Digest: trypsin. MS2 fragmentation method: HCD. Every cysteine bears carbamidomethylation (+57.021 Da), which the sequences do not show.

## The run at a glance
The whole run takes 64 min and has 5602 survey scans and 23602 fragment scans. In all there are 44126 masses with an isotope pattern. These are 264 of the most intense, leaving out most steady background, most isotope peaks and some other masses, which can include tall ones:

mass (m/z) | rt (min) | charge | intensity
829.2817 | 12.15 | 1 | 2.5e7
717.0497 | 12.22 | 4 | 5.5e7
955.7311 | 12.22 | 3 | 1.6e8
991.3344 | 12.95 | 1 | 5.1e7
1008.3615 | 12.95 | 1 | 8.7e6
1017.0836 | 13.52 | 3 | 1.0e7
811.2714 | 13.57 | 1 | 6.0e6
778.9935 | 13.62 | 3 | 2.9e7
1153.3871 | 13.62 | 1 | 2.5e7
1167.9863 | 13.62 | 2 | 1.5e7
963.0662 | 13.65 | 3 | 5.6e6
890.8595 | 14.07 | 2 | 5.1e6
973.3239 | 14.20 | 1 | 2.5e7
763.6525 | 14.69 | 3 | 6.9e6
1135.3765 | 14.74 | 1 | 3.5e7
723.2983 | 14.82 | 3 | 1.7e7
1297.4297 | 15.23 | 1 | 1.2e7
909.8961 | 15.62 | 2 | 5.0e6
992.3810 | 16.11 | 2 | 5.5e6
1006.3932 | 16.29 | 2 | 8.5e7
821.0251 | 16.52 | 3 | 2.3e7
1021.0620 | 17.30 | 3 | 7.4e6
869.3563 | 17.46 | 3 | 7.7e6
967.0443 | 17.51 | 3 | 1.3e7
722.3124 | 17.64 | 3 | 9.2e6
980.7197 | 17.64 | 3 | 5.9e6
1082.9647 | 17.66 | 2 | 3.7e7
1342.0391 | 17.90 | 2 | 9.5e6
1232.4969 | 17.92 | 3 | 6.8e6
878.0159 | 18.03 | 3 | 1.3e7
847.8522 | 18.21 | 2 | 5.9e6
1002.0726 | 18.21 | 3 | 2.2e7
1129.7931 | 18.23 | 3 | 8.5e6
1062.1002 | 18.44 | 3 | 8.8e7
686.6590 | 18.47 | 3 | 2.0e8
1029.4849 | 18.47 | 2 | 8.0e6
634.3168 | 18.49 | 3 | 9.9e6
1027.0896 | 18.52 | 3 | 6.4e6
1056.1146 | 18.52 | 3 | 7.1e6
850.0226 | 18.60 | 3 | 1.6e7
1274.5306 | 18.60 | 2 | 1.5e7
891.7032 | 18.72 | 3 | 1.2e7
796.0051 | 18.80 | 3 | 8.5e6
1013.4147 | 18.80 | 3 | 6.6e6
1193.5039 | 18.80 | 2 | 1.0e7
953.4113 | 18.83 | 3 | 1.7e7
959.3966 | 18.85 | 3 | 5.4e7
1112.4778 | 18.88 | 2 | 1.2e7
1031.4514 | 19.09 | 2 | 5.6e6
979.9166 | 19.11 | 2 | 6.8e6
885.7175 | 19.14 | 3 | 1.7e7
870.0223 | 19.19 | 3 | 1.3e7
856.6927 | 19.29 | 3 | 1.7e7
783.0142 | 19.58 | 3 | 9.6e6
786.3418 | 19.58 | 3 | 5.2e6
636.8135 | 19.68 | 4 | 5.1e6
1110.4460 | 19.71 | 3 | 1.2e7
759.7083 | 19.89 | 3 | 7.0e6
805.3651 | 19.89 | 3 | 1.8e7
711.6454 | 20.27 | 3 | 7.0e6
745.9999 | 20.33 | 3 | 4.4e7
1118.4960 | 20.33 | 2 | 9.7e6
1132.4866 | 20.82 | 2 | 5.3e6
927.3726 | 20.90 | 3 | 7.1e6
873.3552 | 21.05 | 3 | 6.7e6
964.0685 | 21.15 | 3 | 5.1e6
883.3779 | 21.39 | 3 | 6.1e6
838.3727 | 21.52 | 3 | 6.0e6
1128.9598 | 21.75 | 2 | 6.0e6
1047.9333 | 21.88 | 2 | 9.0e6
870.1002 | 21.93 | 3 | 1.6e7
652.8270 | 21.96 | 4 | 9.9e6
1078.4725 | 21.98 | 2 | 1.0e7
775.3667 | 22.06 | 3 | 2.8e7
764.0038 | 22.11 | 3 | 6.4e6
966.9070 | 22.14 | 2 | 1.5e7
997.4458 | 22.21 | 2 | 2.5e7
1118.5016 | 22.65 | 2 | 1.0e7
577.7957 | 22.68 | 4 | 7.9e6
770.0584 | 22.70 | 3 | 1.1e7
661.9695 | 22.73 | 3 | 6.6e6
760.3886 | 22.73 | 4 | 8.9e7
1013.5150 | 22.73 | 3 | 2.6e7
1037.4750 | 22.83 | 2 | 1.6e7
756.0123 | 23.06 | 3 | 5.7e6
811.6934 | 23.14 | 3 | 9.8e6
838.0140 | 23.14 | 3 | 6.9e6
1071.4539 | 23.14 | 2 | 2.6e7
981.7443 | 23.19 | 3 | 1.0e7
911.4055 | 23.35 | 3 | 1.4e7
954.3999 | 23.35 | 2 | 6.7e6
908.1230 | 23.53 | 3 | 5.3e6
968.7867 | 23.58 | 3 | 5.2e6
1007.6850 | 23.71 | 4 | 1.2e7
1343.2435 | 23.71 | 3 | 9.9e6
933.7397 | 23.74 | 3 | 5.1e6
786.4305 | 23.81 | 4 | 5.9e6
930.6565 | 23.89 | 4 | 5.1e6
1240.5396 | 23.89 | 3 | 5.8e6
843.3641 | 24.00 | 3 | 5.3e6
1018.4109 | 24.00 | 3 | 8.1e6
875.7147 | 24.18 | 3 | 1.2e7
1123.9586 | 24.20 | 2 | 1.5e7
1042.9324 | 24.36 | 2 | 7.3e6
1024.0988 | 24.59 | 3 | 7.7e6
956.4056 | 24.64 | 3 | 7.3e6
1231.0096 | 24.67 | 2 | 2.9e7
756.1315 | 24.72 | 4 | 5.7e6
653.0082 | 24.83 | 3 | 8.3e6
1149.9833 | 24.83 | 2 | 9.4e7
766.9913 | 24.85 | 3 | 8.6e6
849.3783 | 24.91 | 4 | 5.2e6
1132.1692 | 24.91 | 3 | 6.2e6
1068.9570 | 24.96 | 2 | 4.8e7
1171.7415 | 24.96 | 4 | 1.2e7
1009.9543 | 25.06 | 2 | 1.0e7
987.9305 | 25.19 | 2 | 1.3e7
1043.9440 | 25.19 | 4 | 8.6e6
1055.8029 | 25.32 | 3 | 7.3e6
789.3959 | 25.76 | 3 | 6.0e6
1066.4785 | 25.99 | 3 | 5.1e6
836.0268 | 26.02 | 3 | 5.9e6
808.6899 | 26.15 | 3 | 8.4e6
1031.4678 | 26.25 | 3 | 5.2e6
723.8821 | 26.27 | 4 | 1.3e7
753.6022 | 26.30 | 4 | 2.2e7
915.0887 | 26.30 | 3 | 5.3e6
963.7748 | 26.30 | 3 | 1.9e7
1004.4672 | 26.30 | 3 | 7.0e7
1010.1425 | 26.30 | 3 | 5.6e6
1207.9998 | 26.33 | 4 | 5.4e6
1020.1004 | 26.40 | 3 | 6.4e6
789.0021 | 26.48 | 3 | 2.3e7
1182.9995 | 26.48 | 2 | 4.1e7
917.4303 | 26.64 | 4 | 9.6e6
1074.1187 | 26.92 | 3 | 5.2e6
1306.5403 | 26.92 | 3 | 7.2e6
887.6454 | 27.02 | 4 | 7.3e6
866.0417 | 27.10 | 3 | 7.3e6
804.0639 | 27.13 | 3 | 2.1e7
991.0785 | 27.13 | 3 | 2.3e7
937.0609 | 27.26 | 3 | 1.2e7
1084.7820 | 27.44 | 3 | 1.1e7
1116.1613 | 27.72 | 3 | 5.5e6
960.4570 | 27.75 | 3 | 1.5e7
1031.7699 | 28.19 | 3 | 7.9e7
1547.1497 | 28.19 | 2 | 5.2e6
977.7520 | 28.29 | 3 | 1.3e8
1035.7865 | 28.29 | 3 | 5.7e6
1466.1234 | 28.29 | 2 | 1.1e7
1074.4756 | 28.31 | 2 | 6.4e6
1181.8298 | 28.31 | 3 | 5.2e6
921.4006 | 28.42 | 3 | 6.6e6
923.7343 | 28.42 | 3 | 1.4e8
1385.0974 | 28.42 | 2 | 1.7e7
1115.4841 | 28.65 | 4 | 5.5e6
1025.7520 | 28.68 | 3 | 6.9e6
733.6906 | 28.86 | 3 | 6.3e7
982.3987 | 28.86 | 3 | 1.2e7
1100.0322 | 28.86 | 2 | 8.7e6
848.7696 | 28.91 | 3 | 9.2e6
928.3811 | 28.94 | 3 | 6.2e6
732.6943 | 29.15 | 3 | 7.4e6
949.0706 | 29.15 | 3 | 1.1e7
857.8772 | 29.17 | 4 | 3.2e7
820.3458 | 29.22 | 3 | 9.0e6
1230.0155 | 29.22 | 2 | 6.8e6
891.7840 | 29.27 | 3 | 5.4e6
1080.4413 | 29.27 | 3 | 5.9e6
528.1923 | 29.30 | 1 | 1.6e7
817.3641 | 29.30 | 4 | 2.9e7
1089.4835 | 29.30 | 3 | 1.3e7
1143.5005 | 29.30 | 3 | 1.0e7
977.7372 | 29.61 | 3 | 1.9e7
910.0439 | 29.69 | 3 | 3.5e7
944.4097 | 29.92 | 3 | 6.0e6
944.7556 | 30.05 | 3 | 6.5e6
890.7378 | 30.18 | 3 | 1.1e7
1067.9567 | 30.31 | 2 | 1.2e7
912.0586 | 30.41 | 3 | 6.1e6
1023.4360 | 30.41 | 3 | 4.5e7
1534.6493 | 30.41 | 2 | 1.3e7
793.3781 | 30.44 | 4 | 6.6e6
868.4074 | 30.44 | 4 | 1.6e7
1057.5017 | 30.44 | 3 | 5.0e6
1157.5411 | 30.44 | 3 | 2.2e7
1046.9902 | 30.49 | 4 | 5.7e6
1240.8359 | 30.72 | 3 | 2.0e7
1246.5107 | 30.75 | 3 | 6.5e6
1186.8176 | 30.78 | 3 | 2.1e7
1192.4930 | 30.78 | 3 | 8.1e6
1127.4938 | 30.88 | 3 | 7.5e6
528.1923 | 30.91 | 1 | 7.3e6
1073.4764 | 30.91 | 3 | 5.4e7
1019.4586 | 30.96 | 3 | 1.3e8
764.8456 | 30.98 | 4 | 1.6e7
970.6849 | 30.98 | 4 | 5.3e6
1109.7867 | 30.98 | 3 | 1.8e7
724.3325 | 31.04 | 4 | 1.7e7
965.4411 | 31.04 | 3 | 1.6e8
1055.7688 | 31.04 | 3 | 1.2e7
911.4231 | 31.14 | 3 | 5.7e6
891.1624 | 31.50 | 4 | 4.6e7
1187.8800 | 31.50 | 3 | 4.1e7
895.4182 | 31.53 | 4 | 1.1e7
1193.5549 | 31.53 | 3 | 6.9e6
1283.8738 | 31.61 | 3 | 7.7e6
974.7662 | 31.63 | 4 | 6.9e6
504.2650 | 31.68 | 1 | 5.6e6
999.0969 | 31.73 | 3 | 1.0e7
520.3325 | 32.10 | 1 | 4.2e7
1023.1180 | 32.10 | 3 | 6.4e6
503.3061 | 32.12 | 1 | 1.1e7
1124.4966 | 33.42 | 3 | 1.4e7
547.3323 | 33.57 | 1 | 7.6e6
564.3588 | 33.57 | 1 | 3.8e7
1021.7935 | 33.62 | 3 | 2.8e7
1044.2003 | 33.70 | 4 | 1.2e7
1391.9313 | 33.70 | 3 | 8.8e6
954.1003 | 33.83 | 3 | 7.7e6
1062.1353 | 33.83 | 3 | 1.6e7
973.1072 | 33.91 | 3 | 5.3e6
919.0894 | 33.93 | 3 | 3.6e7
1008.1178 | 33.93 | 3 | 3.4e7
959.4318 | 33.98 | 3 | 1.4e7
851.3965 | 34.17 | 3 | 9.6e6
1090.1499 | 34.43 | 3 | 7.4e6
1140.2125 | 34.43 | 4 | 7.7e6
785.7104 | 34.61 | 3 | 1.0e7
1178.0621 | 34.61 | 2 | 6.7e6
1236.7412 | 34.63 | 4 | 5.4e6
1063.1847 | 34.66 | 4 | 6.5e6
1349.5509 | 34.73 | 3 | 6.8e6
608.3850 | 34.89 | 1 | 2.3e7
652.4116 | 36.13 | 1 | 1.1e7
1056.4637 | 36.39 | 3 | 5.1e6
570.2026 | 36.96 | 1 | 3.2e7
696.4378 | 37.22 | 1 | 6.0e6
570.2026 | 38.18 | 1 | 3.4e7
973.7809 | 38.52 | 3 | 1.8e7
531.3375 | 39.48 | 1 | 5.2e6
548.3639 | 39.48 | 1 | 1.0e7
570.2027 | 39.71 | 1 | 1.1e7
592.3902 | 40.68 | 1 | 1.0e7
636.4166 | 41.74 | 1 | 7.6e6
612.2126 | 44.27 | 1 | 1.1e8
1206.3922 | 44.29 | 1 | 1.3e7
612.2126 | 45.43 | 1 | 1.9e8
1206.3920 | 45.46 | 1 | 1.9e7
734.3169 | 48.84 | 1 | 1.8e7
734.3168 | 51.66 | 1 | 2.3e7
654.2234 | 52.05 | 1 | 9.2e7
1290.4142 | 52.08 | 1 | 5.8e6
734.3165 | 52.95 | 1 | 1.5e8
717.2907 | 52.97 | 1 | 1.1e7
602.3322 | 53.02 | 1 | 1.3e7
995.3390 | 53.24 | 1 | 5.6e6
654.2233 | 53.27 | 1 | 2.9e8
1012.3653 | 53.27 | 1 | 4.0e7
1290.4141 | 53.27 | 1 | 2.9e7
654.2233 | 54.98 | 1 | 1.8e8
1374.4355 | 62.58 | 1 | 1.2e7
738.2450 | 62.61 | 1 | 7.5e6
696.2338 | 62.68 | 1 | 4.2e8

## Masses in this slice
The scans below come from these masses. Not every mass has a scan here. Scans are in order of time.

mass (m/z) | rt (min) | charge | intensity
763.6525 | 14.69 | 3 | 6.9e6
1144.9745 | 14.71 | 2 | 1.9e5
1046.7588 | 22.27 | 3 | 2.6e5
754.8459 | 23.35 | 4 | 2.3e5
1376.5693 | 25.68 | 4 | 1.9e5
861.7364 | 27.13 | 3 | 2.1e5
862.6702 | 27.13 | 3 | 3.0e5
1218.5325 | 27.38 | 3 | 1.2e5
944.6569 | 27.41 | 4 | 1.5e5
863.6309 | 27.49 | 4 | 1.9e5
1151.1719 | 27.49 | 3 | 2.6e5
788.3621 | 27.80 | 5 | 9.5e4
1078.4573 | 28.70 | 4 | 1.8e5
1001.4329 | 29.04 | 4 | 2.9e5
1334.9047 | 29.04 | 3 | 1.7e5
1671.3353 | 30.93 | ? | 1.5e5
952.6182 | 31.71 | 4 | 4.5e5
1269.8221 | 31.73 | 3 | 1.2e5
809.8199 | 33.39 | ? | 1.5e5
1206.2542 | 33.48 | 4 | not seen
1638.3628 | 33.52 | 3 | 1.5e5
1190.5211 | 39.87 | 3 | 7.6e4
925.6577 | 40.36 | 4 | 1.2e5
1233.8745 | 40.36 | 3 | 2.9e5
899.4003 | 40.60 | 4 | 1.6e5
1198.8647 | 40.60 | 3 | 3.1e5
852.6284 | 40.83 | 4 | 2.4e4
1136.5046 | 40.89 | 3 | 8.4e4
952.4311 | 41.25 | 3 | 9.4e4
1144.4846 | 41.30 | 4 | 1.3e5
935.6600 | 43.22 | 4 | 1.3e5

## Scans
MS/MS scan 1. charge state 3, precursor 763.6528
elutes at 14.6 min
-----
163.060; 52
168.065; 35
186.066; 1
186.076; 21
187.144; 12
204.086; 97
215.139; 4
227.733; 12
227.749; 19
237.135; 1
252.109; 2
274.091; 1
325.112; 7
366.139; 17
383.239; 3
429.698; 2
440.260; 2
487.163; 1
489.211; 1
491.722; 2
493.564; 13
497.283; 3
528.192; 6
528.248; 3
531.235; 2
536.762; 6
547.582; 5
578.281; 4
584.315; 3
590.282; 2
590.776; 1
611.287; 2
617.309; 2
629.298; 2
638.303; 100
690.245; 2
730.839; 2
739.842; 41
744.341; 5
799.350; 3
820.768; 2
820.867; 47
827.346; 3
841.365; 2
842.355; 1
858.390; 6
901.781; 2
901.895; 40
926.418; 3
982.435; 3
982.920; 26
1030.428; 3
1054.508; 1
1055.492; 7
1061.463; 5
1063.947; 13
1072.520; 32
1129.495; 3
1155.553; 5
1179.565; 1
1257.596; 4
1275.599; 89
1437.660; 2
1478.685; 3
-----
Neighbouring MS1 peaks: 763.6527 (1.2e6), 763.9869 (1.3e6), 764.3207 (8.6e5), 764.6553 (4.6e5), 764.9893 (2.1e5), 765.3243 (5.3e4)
Fragment assignments: 383.239 = y3, 440.260 = y4, 497.283 = y5, 584.315 = y6, 744.341 = y7, 858.390 = y8, 429.698 = y8²⁺, 215.139 = b2, 489.211 = b4, 827.346 = b8, 926.418 = b9, 841.365 = y8-NH3, 187.144 = a2, 799.350 = a8, 168.065 = oxonium HexNAc-2H2O, 186.076 = oxonium HexNAc-H2O, 204.086 = oxonium HexNAc, 366.139 = oxonium HexHexNAc, 493.564 = Y2³⁺, 528.192 = oxonium Hex2HexNAc, 536.762 = Y0²⁺, 547.582 = Y3³⁺, 638.303 = Y1²⁺, 739.842 = Y2²⁺, 820.867 = Y3²⁺, 901.895 = Y4²⁺, 982.920 = Y5²⁺, 1072.520 = Y0, 1275.599 = Y1, 1478.685 = Y2, 237.135 = HV internal, 252.109 = GGH internal
Shortlist:
  TLN[Glycan:HexNAc2Hex5]CSGGHVK (probable, 90%)

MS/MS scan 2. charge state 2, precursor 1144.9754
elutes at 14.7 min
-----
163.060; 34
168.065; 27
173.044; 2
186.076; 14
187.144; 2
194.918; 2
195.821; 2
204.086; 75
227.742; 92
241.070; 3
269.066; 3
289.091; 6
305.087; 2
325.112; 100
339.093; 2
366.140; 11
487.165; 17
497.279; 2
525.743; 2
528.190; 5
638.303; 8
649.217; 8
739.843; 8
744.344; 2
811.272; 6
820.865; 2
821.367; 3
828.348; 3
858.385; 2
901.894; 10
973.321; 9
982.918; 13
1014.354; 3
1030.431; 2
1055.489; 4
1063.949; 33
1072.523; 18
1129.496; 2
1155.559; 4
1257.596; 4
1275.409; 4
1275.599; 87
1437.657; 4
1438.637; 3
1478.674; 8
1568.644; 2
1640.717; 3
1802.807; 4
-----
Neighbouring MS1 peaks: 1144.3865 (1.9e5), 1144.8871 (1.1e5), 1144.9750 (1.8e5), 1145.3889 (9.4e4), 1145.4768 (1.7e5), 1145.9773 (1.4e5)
Fragment assignments: 497.279 = y5, 744.344 = y7, 858.385 = y8, 187.144 = a2, 168.065 = oxonium HexNAc-2H2O, 186.076 = oxonium HexNAc-H2O, 204.086 = oxonium HexNAc, 366.140 = oxonium HexHexNAc, 528.190 = oxonium Hex2HexNAc, 638.303 = Y1²⁺, 739.843 = Y2²⁺, 820.865 = Y3²⁺, 901.894 = Y4²⁺, 982.918 = Y5²⁺, 1072.523 = Y0, 1275.599 = Y1, 1478.674 = Y2, 1640.717 = Y3, 1802.807 = Y4, 821.367 = Y3²⁺ iso1
Shortlist:
  TLN[Glycan:HexNAc2Hex5]CSGGHVK (probable, 90%)

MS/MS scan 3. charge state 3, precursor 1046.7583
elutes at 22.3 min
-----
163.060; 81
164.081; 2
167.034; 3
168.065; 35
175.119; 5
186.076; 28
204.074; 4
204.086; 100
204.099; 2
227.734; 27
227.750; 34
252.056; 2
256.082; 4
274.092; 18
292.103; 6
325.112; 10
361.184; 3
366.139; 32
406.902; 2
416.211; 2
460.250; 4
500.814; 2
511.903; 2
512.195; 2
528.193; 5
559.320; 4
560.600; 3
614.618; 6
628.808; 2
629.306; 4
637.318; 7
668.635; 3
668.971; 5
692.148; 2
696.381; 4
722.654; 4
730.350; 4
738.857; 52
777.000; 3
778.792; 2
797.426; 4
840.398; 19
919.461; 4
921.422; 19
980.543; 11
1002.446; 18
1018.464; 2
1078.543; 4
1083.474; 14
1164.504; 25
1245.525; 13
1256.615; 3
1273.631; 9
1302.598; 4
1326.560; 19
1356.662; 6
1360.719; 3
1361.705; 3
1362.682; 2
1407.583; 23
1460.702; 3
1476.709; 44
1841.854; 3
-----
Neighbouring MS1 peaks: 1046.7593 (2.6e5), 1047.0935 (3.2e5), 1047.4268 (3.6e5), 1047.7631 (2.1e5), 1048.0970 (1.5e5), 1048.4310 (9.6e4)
Fragment assignments: 175.119 = y1, 361.184 = y3, 460.250 = y4, 559.320 = y5, 696.381 = y6, 797.426 = y7, 168.065 = oxonium HexNAc-2H2O, 186.076 = oxonium HexNAc-H2O, 204.086 = oxonium HexNAc, 366.139 = oxonium HexHexNAc, 528.193 = oxonium Hex2HexNAc, 560.600 = Y2³⁺, 614.618 = Y3³⁺, 637.318 = Y0²⁺, 668.635 = Y4³⁺, 722.654 = Y5³⁺, 738.857 = Y1²⁺, 840.398 = Y2²⁺, 921.422 = Y3²⁺, 1002.446 = Y4²⁺, 1083.474 = Y5²⁺, 1273.631 = Y0, 1476.709 = Y1, 1841.854 = Y3, 668.971 = Y4³⁺ iso1
Shortlist:
  NTNFTHVVADR carrying about 1865 Da of N-glycan of unsettled composition (probable, 90%)

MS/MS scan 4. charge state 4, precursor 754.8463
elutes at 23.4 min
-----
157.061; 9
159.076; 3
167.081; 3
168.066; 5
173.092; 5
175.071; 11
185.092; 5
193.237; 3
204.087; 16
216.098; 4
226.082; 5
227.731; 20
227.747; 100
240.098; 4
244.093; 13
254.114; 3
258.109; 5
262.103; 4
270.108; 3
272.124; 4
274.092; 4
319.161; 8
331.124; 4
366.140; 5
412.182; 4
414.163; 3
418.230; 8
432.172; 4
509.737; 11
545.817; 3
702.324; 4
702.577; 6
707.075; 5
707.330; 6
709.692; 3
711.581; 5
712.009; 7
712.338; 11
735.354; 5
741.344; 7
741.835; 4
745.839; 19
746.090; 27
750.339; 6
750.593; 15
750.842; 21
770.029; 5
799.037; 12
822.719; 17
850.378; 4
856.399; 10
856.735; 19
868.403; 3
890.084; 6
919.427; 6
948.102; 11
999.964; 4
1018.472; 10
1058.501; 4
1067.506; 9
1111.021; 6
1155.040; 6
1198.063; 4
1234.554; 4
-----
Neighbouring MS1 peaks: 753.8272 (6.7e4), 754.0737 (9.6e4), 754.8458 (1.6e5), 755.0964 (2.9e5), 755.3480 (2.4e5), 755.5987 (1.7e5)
Fragment assignments: 319.161 = y3, 418.230 = y4, 735.354 = y7, 850.378 = y8, 1018.472 = y10, 509.737 = y10²⁺, 1234.554 = y12, 750.339 = y15²⁺, 868.403 = y17²⁺, 1067.506 = y21²⁺, 712.009 = y21³⁺, 1111.021 = y22²⁺, 770.029 = y23³⁺, 1198.063 = y24²⁺, 799.037 = y24³⁺, 822.719 = y25³⁺, 856.399 = y26³⁺, 890.084 = y27³⁺, 948.102 = y29³⁺, 175.071 = b2, 262.103 = b3, 999.964 = b21²⁺, 1058.501 = y21-H2O²⁺, 157.061 = b2-H2O, 244.093 = b3-H2O, 331.124 = b4-H2O, 432.172 = b5-H2O, 750.593 = p-NH3⁴⁺, 254.114 = SSP-H2O internal, 272.124 = SSP internal, 712.338 = y21³⁺ iso1, 750.842 = p-NH3⁴⁺ iso1, 856.735 = y26³⁺ iso1
Shortlist:
  SSSSTTASSSPSTIVHGAHSEPADSTEVGDK (confident, 99%)

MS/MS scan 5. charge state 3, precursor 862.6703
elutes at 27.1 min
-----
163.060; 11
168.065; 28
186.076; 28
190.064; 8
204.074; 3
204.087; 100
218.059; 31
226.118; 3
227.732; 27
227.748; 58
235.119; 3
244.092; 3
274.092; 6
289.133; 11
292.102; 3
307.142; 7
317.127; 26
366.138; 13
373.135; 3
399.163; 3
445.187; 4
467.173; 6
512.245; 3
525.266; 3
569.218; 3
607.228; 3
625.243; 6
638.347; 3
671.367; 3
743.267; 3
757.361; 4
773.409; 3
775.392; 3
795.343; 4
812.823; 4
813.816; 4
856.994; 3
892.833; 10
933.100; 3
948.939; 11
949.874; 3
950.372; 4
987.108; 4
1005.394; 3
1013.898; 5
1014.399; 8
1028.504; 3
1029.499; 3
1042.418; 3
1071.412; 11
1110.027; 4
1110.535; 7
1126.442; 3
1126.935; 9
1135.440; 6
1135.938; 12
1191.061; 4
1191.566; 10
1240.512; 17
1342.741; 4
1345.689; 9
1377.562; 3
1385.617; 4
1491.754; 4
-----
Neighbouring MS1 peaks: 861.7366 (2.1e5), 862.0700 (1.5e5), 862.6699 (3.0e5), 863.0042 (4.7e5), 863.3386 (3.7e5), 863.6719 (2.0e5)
Fragment assignments: 307.142 = y2, 467.173 = y3, 625.243 = y5, 795.343 = y7, 1042.418 = y9, 1240.512 = y11, 1377.562 = y12, 812.823 = y14²⁺, 892.833 = y15²⁺, 1013.898 = y17²⁺, 1071.412 = y18²⁺, 1135.440 = y19²⁺, 218.059 = b2, 317.127 = b3, 445.187 = b4, 607.228 = y5-H2O, 1126.442 = y10-NH3, 1005.394 = y17-NH3²⁺, 1126.935 = y19-NH3²⁺, 190.064 = a2, 289.133 = a3, 856.994 = p-NH3³⁺, 373.135 = QDE internal, 1014.399 = y17²⁺ iso1, 1135.938 = y19²⁺ iso1
Shortlist:
  CGVQDEICSCHPTCSGLGTCCK (confident, 99%)

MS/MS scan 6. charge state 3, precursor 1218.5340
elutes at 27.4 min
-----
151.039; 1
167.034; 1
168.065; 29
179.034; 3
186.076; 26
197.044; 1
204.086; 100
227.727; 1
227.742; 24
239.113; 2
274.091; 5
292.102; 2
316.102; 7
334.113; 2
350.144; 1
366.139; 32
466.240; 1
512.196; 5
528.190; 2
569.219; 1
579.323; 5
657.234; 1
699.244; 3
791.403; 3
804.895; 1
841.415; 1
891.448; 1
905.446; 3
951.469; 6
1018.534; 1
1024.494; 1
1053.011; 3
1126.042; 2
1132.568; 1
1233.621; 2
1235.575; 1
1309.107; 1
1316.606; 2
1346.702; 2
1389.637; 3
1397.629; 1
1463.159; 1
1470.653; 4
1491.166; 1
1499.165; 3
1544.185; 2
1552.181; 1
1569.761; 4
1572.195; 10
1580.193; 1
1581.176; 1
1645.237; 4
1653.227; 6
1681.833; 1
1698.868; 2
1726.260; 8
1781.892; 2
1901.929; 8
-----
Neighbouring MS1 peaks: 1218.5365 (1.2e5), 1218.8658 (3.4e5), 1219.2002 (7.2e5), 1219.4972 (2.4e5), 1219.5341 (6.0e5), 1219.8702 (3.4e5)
Fragment assignments: 579.323 = y4, 791.403 = y6, 905.446 = y7, 1018.534 = y8, 1132.568 = y9, 1346.702 = y11, 239.113 = b2, 466.240 = b4, 1233.621 = b11, 168.065 = oxonium HexNAc-2H2O, 186.076 = oxonium HexNAc-H2O, 204.086 = oxonium HexNAc, 274.091 = oxonium NeuAc-H2O, 292.102 = oxonium NeuAc, 366.139 = oxonium HexHexNAc, 528.190 = oxonium Hex2HexNAc, 657.234 = oxonium HexHexNAcNeuAc, 951.469 = Y1²⁺, 1053.011 = Y2²⁺, 1698.868 = Y0, 1901.929 = Y1
Shortlist:
  THNLTNLNPDLQYR carrying about 1955 Da of N-glycan of unsettled composition (probable, 90%)

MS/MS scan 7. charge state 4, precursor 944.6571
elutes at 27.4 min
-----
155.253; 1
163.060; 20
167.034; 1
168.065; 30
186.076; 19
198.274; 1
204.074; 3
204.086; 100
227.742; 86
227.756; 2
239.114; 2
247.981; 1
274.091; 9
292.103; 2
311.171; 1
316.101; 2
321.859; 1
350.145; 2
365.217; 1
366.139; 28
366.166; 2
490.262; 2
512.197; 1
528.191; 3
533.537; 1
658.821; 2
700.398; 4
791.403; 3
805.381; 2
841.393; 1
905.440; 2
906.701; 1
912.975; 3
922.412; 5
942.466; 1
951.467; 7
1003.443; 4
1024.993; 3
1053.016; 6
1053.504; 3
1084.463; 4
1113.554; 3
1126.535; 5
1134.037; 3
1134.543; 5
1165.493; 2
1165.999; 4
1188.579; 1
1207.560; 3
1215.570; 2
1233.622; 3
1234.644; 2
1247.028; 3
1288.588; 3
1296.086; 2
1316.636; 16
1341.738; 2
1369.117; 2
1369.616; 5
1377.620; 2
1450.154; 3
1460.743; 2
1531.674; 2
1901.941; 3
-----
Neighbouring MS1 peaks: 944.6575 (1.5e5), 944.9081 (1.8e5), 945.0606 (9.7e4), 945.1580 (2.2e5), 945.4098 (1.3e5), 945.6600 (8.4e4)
Fragment assignments: 791.403 = y6, 905.440 = y7, 1460.743 = y12, 239.114 = b2, 1233.622 = b11, 168.065 = oxonium HexNAc-2H2O, 186.076 = oxonium HexNAc-H2O, 204.086 = oxonium HexNAc, 366.139 = oxonium HexHexNAc, 512.197 = oxonium HexHexNAcFuc, 528.191 = oxonium Hex2HexNAc, 951.467 = Y1²⁺, 1053.016 = Y2²⁺, 1134.037 = Y3²⁺, 1296.086 = Y5²⁺, 1901.941 = Y1, 1134.543 = Y3²⁺ iso1
Shortlist:
  THNLTNLNPDLQYR with an N-glycan of about 2077 Da, composition not settled (probable, 90%)

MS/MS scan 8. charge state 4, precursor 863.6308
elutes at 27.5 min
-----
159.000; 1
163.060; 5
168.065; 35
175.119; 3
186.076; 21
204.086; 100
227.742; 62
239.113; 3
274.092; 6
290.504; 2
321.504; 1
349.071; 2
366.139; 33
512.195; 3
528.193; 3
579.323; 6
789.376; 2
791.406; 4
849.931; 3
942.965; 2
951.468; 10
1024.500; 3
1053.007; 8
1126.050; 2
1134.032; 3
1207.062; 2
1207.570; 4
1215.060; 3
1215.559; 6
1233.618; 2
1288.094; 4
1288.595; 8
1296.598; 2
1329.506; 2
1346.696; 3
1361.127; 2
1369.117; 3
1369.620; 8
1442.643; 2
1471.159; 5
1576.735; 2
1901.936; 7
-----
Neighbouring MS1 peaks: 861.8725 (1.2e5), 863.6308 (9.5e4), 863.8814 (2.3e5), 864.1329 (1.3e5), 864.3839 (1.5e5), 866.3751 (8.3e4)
Fragment assignments: 175.119 = y1, 579.323 = y4, 791.406 = y6, 1346.696 = y11, 239.113 = b2, 1233.618 = b11, 168.065 = oxonium HexNAc-2H2O, 186.076 = oxonium HexNAc-H2O, 204.086 = oxonium HexNAc, 366.139 = oxonium HexHexNAc, 512.195 = oxonium HexHexNAcFuc, 528.193 = oxonium Hex2HexNAc, 849.931 = Y0²⁺, 951.468 = Y1²⁺, 1024.500 = Y1+Fuc²⁺, 1053.007 = Y2²⁺, 1134.032 = Y3²⁺, 1215.060 = Y4²⁺, 1901.936 = Y1, 1215.559 = Y4²⁺ iso1
Shortlist:
  THNLTNLNPDLQYR plus an N-glycan near 1753 Da; its composition is open (probable, 90%)

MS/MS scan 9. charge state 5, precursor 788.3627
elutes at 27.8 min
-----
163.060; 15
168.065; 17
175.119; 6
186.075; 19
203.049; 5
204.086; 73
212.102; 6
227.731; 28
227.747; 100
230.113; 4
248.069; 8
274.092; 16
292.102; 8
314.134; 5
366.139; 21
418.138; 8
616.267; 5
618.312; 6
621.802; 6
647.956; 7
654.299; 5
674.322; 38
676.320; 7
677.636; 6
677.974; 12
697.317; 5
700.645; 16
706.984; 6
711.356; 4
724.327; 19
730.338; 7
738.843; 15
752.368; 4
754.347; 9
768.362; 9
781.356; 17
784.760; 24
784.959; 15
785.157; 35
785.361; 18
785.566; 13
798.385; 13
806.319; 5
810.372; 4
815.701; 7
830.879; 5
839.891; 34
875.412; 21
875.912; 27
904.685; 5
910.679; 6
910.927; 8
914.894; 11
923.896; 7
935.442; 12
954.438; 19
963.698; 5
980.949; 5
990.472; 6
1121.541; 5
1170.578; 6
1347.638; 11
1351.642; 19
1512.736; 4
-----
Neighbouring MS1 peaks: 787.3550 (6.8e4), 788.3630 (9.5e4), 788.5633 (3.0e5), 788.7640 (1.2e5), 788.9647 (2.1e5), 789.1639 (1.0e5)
Fragment assignments: 175.119 = y1, 711.356 = y7, 798.385 = y8, 935.442 = y9, 1121.541 = y11, 1347.638 = y13, 674.322 = y13²⁺, 738.843 = y14²⁺, 839.891 = y16²⁺, 875.412 = y17²⁺, 910.927 = y18²⁺, 954.438 = y19²⁺, 248.069 = b2, 923.896 = b18²⁺, 781.356 = y8-NH3, 830.879 = y16-H2O²⁺, 980.949 = y20-H2O²⁺, 418.138 = b4-H2O, 914.894 = b18-H2O²⁺, 784.760 = p-H2O⁵⁺, 784.959 = p-NH3⁵⁺, 212.102 = ASA-H2O internal, 230.113 = ASA internal, 314.134 = TPD internal, 785.157 = p-NH3⁵⁺ iso1, 785.361 = p-NH3⁵⁺ iso2, 785.566 = p-NH3⁵⁺ iso3, 875.912 = y17²⁺ iso1
Shortlist:
  CSSTPDNLSQTHSGSSLSLASAATTEPESVHSGGTPSHR (probable, 90%)

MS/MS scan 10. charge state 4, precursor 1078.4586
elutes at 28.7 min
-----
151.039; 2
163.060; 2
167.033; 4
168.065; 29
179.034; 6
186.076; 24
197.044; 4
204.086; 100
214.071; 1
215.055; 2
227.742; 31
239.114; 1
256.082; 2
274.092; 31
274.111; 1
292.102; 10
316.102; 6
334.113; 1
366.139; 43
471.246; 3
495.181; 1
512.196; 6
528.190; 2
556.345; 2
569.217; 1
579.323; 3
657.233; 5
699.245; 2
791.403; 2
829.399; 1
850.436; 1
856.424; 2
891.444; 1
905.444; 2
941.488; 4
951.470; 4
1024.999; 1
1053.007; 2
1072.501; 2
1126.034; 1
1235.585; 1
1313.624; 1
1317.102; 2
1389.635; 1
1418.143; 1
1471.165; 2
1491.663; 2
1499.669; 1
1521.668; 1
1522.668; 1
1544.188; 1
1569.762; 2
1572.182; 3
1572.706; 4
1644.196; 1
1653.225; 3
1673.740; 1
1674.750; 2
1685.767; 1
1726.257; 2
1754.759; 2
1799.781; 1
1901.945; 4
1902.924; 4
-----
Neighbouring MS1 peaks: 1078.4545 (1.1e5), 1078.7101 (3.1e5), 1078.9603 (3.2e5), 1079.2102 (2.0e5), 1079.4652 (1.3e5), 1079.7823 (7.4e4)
Fragment assignments: 579.323 = y4, 791.403 = y6, 905.444 = y7, 239.114 = b2, 891.444 = b8-NH3, 168.065 = oxonium HexNAc-2H2O, 186.076 = oxonium HexNAc-H2O, 204.086 = oxonium HexNAc, 274.092 = oxonium NeuAc-H2O, 292.102 = oxonium NeuAc, 366.139 = oxonium HexHexNAc, 512.196 = oxonium HexHexNAcFuc, 528.190 = oxonium Hex2HexNAc, 657.233 = oxonium HexHexNAcNeuAc, 951.470 = Y1²⁺, 1053.007 = Y2²⁺, 1126.034 = Y2+Fuc²⁺, 1901.945 = Y1
Shortlist:
  THNLTNLNPDLQYR plus an N-glycan near 2612 Da; its composition is open (probable, 90%)

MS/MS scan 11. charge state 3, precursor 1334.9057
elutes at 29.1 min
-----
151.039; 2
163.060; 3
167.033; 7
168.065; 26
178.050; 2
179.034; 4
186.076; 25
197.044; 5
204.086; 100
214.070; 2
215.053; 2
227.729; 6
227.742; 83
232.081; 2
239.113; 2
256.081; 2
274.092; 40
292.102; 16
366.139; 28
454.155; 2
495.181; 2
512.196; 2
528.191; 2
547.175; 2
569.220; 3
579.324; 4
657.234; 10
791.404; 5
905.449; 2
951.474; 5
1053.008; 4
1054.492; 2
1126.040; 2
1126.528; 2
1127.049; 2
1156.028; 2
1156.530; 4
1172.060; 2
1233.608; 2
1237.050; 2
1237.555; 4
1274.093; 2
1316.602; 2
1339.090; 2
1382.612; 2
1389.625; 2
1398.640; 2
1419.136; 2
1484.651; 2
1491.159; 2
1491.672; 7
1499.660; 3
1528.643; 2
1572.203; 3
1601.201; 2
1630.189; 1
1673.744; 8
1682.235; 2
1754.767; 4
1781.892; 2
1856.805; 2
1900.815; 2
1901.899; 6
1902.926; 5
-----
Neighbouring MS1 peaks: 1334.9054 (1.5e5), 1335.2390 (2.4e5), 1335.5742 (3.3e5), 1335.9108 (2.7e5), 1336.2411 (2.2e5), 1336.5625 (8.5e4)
Fragment assignments: 579.324 = y4, 791.404 = y6, 905.449 = y7, 239.113 = b2, 168.065 = oxonium HexNAc-2H2O, 186.076 = oxonium HexNAc-H2O, 204.086 = oxonium HexNAc, 274.092 = oxonium NeuAc-H2O, 292.102 = oxonium NeuAc, 366.139 = oxonium HexHexNAc, 512.196 = oxonium HexHexNAcFuc, 528.191 = oxonium Hex2HexNAc, 657.234 = oxonium HexHexNAcNeuAc, 951.474 = Y1²⁺, 1053.008 = Y2²⁺, 1126.040 = Y2+Fuc²⁺
Shortlist:
  THN[Glycan:HexNAc6Hex4Fuc1NeuAc1]LTNLNPDLQYR (probable, 90%)

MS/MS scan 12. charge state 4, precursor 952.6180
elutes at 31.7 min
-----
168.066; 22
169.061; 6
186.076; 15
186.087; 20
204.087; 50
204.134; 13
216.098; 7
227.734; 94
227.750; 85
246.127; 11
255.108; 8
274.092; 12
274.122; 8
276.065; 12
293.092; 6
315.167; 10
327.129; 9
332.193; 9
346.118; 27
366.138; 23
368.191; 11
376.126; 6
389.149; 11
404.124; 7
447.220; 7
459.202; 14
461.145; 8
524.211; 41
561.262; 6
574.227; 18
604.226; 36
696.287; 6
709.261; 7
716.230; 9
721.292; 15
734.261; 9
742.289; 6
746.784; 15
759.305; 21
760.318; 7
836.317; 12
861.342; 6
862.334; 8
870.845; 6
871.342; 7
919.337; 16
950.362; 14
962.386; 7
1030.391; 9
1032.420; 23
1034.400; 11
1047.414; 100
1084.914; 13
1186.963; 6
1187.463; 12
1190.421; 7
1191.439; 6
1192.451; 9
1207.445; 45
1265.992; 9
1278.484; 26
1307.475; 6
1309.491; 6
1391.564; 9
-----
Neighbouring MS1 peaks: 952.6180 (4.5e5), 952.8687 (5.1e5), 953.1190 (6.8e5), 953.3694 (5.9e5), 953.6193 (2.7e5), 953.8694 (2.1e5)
Fragment assignments: 204.134 = y2, 332.193 = y3, 447.220 = y4, 561.262 = y5, 721.292 = y6, 836.317 = y7, 950.362 = y8, 1047.414 = y9, 524.211 = y9²⁺, 1207.445 = y10, 604.226 = y10²⁺, 1278.484 = y11, 1391.564 = y12, 696.287 = y12²⁺, 760.318 = y13²⁺, 1034.400 = y18²⁺, 1084.914 = y19²⁺, 1186.963 = y21²⁺, 186.087 = b2, 346.118 = b3, 459.202 = b4, 574.227 = b5, 759.305 = b7, 919.337 = b8, 1032.420 = b9, 1192.451 = b10, 1307.475 = b11, 315.167 = y3-NH3, 1030.391 = y9-NH3, 1190.421 = y10-NH3, 169.061 = b2-NH3, 742.289 = b7-NH3, 216.098 = SQ internal, 246.127 = CL-CO internal, 274.122 = CL internal, 276.065 = CD internal, 327.129 = PND internal, 376.126 = CSQ internal, 389.149 = CLD internal, 404.124 = CDQ internal, 461.145 = DGQC internal, 716.230 = PNDCND internal, 1187.463 = y21²⁺ iso1
Shortlist:
  GQCLDGQCICDQGFTGEDCSQLACPNDCNDQGK (confident, 99%)

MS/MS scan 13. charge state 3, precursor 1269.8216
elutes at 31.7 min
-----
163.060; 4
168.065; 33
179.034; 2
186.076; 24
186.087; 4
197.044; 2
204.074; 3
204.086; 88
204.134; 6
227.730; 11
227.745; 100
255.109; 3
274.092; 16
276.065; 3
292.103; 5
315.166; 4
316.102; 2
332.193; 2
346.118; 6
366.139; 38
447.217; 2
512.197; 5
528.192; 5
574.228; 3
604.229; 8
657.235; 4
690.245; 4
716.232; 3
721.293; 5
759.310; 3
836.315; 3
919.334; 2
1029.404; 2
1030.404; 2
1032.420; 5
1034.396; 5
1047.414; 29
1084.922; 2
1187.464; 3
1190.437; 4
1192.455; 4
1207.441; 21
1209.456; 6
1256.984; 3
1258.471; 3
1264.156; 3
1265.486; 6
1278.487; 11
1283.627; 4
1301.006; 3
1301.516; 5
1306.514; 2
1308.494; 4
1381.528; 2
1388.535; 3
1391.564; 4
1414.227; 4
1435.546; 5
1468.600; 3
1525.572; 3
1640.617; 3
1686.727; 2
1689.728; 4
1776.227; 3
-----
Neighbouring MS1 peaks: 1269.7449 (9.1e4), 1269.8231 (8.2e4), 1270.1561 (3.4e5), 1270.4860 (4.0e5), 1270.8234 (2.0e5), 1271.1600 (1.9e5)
The same neutral mass as scan 12, at another charge and at about the same time. The peaks in common include that scan's y7, y9, y10, y10²⁺, y11, y12, y18²⁺ and y19²⁺.
Fragment assignments: 204.134 = y2, 332.193 = y3, 447.217 = y4, 721.293 = y6, 836.315 = y7, 1047.414 = y9, 1207.441 = y10, 604.229 = y10²⁺, 1278.487 = y11, 1391.564 = y12, 1034.396 = y18²⁺, 1084.922 = y19²⁺, 1308.494 = y23²⁺, 1388.535 = y24²⁺, 186.087 = b2, 346.118 = b3, 574.228 = b5, 759.310 = b7, 919.334 = b8, 1032.420 = b9, 1192.455 = b10, 1435.546 = b12, 315.166 = y3-NH3, 1029.404 = y9-H2O, 1030.404 = y9-NH3, 1190.437 = y10-NH3, 1264.156 = p-NH3³⁺, 716.232 = PNDCND internal
Shortlist:
  GQCLDGQCICDQGFTGEDCSQLACPNDCNDQGK (confident, 99%)

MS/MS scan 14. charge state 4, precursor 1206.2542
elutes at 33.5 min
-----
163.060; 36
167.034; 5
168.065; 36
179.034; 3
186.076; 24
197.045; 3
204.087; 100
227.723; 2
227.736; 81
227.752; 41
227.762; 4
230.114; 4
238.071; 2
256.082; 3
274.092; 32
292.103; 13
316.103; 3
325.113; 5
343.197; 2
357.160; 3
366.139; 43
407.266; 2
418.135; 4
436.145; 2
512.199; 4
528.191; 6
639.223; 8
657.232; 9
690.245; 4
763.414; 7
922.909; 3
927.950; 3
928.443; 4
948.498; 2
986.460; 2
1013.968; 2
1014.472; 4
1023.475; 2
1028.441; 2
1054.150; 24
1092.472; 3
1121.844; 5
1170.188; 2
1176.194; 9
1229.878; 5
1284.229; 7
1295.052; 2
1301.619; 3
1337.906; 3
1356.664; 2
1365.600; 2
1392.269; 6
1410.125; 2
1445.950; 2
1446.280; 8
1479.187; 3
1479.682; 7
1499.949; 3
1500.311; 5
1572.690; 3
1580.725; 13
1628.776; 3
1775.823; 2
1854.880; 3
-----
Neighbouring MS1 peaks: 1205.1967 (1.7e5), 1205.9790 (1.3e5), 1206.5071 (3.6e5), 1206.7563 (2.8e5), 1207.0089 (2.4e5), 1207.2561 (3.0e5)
Fragment assignments: 407.266 = y3, 763.414 = y6, 948.498 = y8, 1356.664 = y12, 1854.880 = y16, 927.950 = y16²⁺, 1013.968 = y18²⁺, 230.114 = b2, 343.197 = b3, 168.065 = oxonium HexNAc-2H2O, 186.076 = oxonium HexNAc-H2O, 204.087 = oxonium HexNAc, 366.139 = oxonium HexHexNAc, 528.191 = oxonium Hex2HexNAc, 986.460 = Y0³⁺, 1054.150 = Y1³⁺, 1121.844 = Y2³⁺, 1229.878 = Y4³⁺, 1479.187 = Y0²⁺, 1580.725 = Y1²⁺, 357.160 = PCV internal, 928.443 = y16²⁺ iso1, 1014.472 = y18²⁺ iso1, 1479.682 = Y0²⁺ iso1
Shortlist:
  TQLGNCSGIGDPTHYGYSTGQPCVFIK with an N-glycan of about 1865 Da, composition not settled (probable, 90%)

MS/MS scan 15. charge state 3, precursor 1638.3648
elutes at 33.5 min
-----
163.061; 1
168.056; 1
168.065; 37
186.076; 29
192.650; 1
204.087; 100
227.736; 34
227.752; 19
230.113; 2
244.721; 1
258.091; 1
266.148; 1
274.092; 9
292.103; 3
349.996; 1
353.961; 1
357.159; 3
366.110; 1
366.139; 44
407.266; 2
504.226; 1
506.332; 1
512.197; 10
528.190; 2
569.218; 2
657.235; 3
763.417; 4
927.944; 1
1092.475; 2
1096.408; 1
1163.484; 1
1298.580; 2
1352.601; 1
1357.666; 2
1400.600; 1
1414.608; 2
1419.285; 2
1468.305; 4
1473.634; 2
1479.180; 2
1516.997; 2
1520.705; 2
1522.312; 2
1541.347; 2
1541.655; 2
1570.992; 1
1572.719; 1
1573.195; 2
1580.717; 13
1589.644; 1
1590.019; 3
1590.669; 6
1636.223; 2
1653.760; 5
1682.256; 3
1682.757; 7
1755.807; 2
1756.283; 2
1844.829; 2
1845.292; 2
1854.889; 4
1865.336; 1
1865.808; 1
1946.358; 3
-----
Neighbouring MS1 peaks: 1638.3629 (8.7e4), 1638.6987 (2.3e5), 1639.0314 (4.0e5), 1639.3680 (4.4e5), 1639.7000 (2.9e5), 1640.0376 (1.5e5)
Fragment assignments: no ion series assigned
Shortlist: none found

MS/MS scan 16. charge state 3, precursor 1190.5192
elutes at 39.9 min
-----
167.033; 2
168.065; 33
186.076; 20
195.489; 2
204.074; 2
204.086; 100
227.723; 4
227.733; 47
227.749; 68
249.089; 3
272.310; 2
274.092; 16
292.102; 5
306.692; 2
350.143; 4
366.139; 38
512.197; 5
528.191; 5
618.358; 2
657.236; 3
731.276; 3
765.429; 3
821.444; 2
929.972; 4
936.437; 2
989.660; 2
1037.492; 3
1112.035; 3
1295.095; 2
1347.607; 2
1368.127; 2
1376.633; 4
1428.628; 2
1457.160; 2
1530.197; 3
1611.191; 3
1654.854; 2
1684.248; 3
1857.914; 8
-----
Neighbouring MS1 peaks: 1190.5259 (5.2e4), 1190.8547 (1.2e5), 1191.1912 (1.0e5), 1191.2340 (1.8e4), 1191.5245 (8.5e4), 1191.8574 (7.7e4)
Fragment assignments: 618.358 = y5, 765.429 = y6, 249.089 = b2, 1037.492 = b9, 168.065 = oxonium HexNAc-2H2O, 186.076 = oxonium HexNAc-H2O, 204.086 = oxonium HexNAc, 366.139 = oxonium HexHexNAc, 512.197 = oxonium HexHexNAcFuc, 528.191 = oxonium Hex2HexNAc, 1112.035 = Y3²⁺, 1654.854 = Y0, 1857.914 = Y1
Shortlist:
  M[Oxidation]TQESALIFPFLNK, glycosylated (about 1915 Da of glycan, composition uncertain) (probable, 90%)

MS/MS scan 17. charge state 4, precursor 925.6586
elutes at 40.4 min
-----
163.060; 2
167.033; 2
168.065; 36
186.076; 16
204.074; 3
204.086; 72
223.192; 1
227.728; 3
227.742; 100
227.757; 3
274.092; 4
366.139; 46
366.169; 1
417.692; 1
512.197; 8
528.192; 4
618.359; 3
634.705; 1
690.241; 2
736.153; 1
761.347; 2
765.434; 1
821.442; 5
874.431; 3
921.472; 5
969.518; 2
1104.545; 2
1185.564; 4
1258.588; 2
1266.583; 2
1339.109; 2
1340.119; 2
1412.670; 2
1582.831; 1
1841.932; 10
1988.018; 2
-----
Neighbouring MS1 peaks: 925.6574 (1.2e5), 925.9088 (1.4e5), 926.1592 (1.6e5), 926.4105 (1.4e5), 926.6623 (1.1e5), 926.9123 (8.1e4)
Fragment assignments: 618.359 = y5, 765.434 = y6, 761.347 = b7, 874.431 = b8, 168.065 = oxonium HexNAc-2H2O, 186.076 = oxonium HexNAc-H2O, 204.086 = oxonium HexNAc, 366.139 = oxonium HexHexNAc, 512.197 = oxonium HexHexNAcFuc, 528.192 = oxonium Hex2HexNAc, 921.472 = Y1²⁺, 1841.932 = Y1, 1988.018 = Y1+Fuc
Shortlist:
  MTQESALIFPFLNK with an N-glycan of about 2061 Da, composition not settled (probable, 90%)

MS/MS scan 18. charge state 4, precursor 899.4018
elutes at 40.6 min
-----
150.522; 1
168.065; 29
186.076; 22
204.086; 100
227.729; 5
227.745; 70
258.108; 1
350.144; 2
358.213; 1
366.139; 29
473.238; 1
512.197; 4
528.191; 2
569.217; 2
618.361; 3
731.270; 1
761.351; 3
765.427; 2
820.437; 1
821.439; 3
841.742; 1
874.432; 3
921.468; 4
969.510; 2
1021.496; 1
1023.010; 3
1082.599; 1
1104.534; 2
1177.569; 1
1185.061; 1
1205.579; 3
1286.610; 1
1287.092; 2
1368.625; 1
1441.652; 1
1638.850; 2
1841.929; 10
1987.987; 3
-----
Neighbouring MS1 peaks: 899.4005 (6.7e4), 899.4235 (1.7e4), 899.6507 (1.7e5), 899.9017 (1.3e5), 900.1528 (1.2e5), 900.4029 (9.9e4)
Fragment assignments: 618.361 = y5, 765.427 = y6, 761.351 = b7, 874.432 = b8, 1021.496 = b9, 168.065 = oxonium HexNAc-2H2O, 186.076 = oxonium HexNAc-H2O, 204.086 = oxonium HexNAc, 366.139 = oxonium HexHexNAc, 512.197 = oxonium HexHexNAcFuc, 528.191 = oxonium Hex2HexNAc, 921.468 = Y1²⁺, 1023.010 = Y2²⁺, 1185.061 = Y4²⁺, 1638.850 = Y0, 1841.929 = Y1, 1987.987 = Y1+Fuc, 258.108 = QE internal, 358.213 = IFP internal
Shortlist:
  MTQESALIFPFLNK, glycosylated (about 1956 Da of glycan, composition uncertain) (probable, 90%)

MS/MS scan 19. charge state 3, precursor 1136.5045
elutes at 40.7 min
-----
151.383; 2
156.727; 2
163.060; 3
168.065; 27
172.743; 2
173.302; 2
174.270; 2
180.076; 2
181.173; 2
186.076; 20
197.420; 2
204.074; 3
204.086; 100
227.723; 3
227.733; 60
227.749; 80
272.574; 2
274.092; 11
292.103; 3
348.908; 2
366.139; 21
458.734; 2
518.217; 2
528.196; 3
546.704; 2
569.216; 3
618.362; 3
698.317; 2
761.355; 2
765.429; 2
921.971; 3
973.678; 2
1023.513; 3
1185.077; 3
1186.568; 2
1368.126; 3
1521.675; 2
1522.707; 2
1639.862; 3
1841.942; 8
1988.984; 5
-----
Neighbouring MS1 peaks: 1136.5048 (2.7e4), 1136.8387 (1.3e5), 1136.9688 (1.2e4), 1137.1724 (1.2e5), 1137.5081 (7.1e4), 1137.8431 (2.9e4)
Fragment assignments: 618.362 = y5, 765.429 = y6, 761.355 = b7, 168.065 = oxonium HexNAc-2H2O, 186.076 = oxonium HexNAc-H2O, 204.086 = oxonium HexNAc, 366.139 = oxonium HexHexNAc, 528.196 = oxonium Hex2HexNAc, 1185.077 = Y4²⁺, 1841.942 = Y1
Shortlist:
  MTQESALIFPFLNK with an N-glycan of about 1769 Da, composition not settled (probable, 90%)

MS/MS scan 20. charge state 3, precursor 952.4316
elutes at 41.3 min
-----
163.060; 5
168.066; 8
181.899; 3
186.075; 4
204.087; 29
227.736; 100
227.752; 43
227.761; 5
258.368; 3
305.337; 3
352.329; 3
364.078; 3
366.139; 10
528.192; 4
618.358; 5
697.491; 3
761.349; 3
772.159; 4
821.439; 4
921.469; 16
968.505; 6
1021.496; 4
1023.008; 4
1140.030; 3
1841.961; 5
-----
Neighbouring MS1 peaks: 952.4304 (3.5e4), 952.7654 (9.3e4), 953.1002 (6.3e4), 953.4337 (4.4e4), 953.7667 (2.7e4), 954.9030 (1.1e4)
Fragment assignments: no ion series assigned
Shortlist: no confident match

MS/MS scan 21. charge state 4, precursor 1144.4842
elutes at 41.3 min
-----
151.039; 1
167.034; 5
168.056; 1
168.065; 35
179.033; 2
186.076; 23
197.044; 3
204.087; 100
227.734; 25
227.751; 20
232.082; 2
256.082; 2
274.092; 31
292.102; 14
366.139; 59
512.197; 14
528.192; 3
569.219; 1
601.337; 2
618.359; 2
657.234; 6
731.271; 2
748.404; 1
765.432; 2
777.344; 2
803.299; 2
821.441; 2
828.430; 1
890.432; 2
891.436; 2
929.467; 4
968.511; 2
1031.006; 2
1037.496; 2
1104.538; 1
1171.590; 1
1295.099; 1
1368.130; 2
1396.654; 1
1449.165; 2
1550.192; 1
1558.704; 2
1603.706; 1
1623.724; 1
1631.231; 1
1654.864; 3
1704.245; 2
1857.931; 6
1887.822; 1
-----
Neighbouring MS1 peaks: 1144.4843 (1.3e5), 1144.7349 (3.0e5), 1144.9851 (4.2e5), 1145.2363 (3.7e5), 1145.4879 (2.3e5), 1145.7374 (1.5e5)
Fragment assignments: 618.359 = y5, 765.432 = y6, 777.344 = b7, 890.432 = b8, 1037.496 = b9, 601.337 = y5-NH3, 748.404 = y6-NH3, 168.065 = oxonium HexNAc-2H2O, 186.076 = oxonium HexNAc-H2O, 204.087 = oxonium HexNAc, 274.092 = oxonium NeuAc-H2O, 292.102 = oxonium NeuAc, 366.139 = oxonium HexHexNAc, 512.197 = oxonium HexHexNAcFuc, 528.192 = oxonium Hex2HexNAc, 657.234 = oxonium HexHexNAcNeuAc, 929.467 = Y1²⁺, 1031.006 = Y2²⁺, 1654.864 = Y0, 1857.931 = Y1, 891.436 = b8 iso1
Shortlist:
  M[Oxidation]TQESALIFPFLN[Glycan:HexNAc6Hex6Fuc1NeuAc2]K picked at isotope +1 (probable, 90%)

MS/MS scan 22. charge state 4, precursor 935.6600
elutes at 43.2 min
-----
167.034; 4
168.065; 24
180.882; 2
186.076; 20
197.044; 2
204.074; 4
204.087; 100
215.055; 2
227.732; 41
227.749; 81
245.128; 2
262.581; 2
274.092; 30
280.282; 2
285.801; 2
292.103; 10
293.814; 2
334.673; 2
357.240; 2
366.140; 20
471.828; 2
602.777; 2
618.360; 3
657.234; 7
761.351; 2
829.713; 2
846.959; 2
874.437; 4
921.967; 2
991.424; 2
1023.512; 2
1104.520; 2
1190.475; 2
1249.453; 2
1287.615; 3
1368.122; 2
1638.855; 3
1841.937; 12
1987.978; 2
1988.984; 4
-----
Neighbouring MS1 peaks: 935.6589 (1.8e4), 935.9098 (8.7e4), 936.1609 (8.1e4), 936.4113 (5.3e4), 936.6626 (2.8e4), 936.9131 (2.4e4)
Fragment assignments: 618.360 = y5, 761.351 = b7, 874.437 = b8, 168.065 = oxonium HexNAc-2H2O, 186.076 = oxonium HexNAc-H2O, 204.087 = oxonium HexNAc, 274.092 = oxonium NeuAc-H2O, 292.103 = oxonium NeuAc, 366.140 = oxonium HexHexNAc, 657.234 = oxonium HexHexNAcNeuAc, 1638.855 = Y0, 1841.937 = Y1, 1987.978 = Y1+Fuc, 245.128 = FP internal, 1988.984 = Y1+Fuc iso1
Shortlist:
  MTQESALIFPFLN[Glycan:HexNAc5Hex4Fuc1NeuAc1]K (probable, 90%)

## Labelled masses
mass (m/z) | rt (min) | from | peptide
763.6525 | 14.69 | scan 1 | TLN[Glycan:HexNAc2Hex5]CSGGHVK
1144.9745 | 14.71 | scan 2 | TLN[Glycan:HexNAc2Hex5]CSGGHVK
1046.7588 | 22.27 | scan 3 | NTNFTHVVADR plus an N-glycan near 1865 Da; its composition is open
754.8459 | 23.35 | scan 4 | SSSSTTASSSPSTIVHGAHSEPADSTEVGDK
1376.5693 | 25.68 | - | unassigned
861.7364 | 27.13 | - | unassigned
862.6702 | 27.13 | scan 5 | CGVQDEICSCHPTCSGLGTCCK
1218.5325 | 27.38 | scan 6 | THNLTNLNPDLQYR with an N-glycan of about 1955 Da, composition not settled
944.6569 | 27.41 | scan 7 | THNLTNLNPDLQYR plus an N-glycan near 2077 Da; its composition is open
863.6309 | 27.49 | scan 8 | THNLTNLNPDLQYR carrying about 1753 Da of N-glycan of unsettled composition
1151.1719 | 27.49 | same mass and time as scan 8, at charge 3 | THNLTNLNPDLQYR plus an N-glycan near 1753 Da; its composition is open
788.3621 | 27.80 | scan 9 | CSSTPDNLSQTHSGSSLSLASAATTEPESVHSGGTPSHR
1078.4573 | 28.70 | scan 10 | THNLTNLNPDLQYR with an N-glycan of about 2612 Da, composition not settled
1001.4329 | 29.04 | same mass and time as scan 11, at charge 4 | THN[Glycan:HexNAc6Hex4Fuc1NeuAc1]LTNLNPDLQYR
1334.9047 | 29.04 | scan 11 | THN[Glycan:HexNAc6Hex4Fuc1NeuAc1]LTNLNPDLQYR
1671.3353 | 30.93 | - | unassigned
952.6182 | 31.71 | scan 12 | GQCLDGQCICDQGFTGEDCSQLACPNDCNDQGK
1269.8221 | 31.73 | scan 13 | GQCLDGQCICDQGFTGEDCSQLACPNDCNDQGK
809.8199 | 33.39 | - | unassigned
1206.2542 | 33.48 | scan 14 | TQLGNCSGIGDPTHYGYSTGQPCVFIK with an N-glycan of about 1865 Da, composition not settled
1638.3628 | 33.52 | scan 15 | unassigned
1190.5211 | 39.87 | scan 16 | M[Oxidation]TQESALIFPFLNK plus an N-glycan near 1915 Da; its composition is open
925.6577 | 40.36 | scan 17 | MTQESALIFPFLNK carrying about 2061 Da of N-glycan of unsettled composition
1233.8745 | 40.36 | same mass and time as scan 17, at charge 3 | MTQESALIFPFLNK carrying about 2061 Da of N-glycan of unsettled composition
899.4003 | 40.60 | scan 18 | MTQESALIFPFLNK plus an N-glycan near 1956 Da; its composition is open
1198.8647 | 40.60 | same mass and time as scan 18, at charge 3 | MTQESALIFPFLNK, glycosylated (about 1956 Da of glycan, composition uncertain)
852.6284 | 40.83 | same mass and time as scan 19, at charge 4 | MTQESALIFPFLNK with an N-glycan of about 1769 Da, composition not settled
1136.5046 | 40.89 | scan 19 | MTQESALIFPFLNK plus an N-glycan near 1769 Da; its composition is open
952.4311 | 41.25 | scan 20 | unassigned
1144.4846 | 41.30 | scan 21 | M[Oxidation]TQESALIFPFLN[Glycan:HexNAc6Hex6Fuc1NeuAc2]K picked at isotope +1
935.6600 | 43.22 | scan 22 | MTQESALIFPFLN[Glycan:HexNAc5Hex4Fuc1NeuAc1]K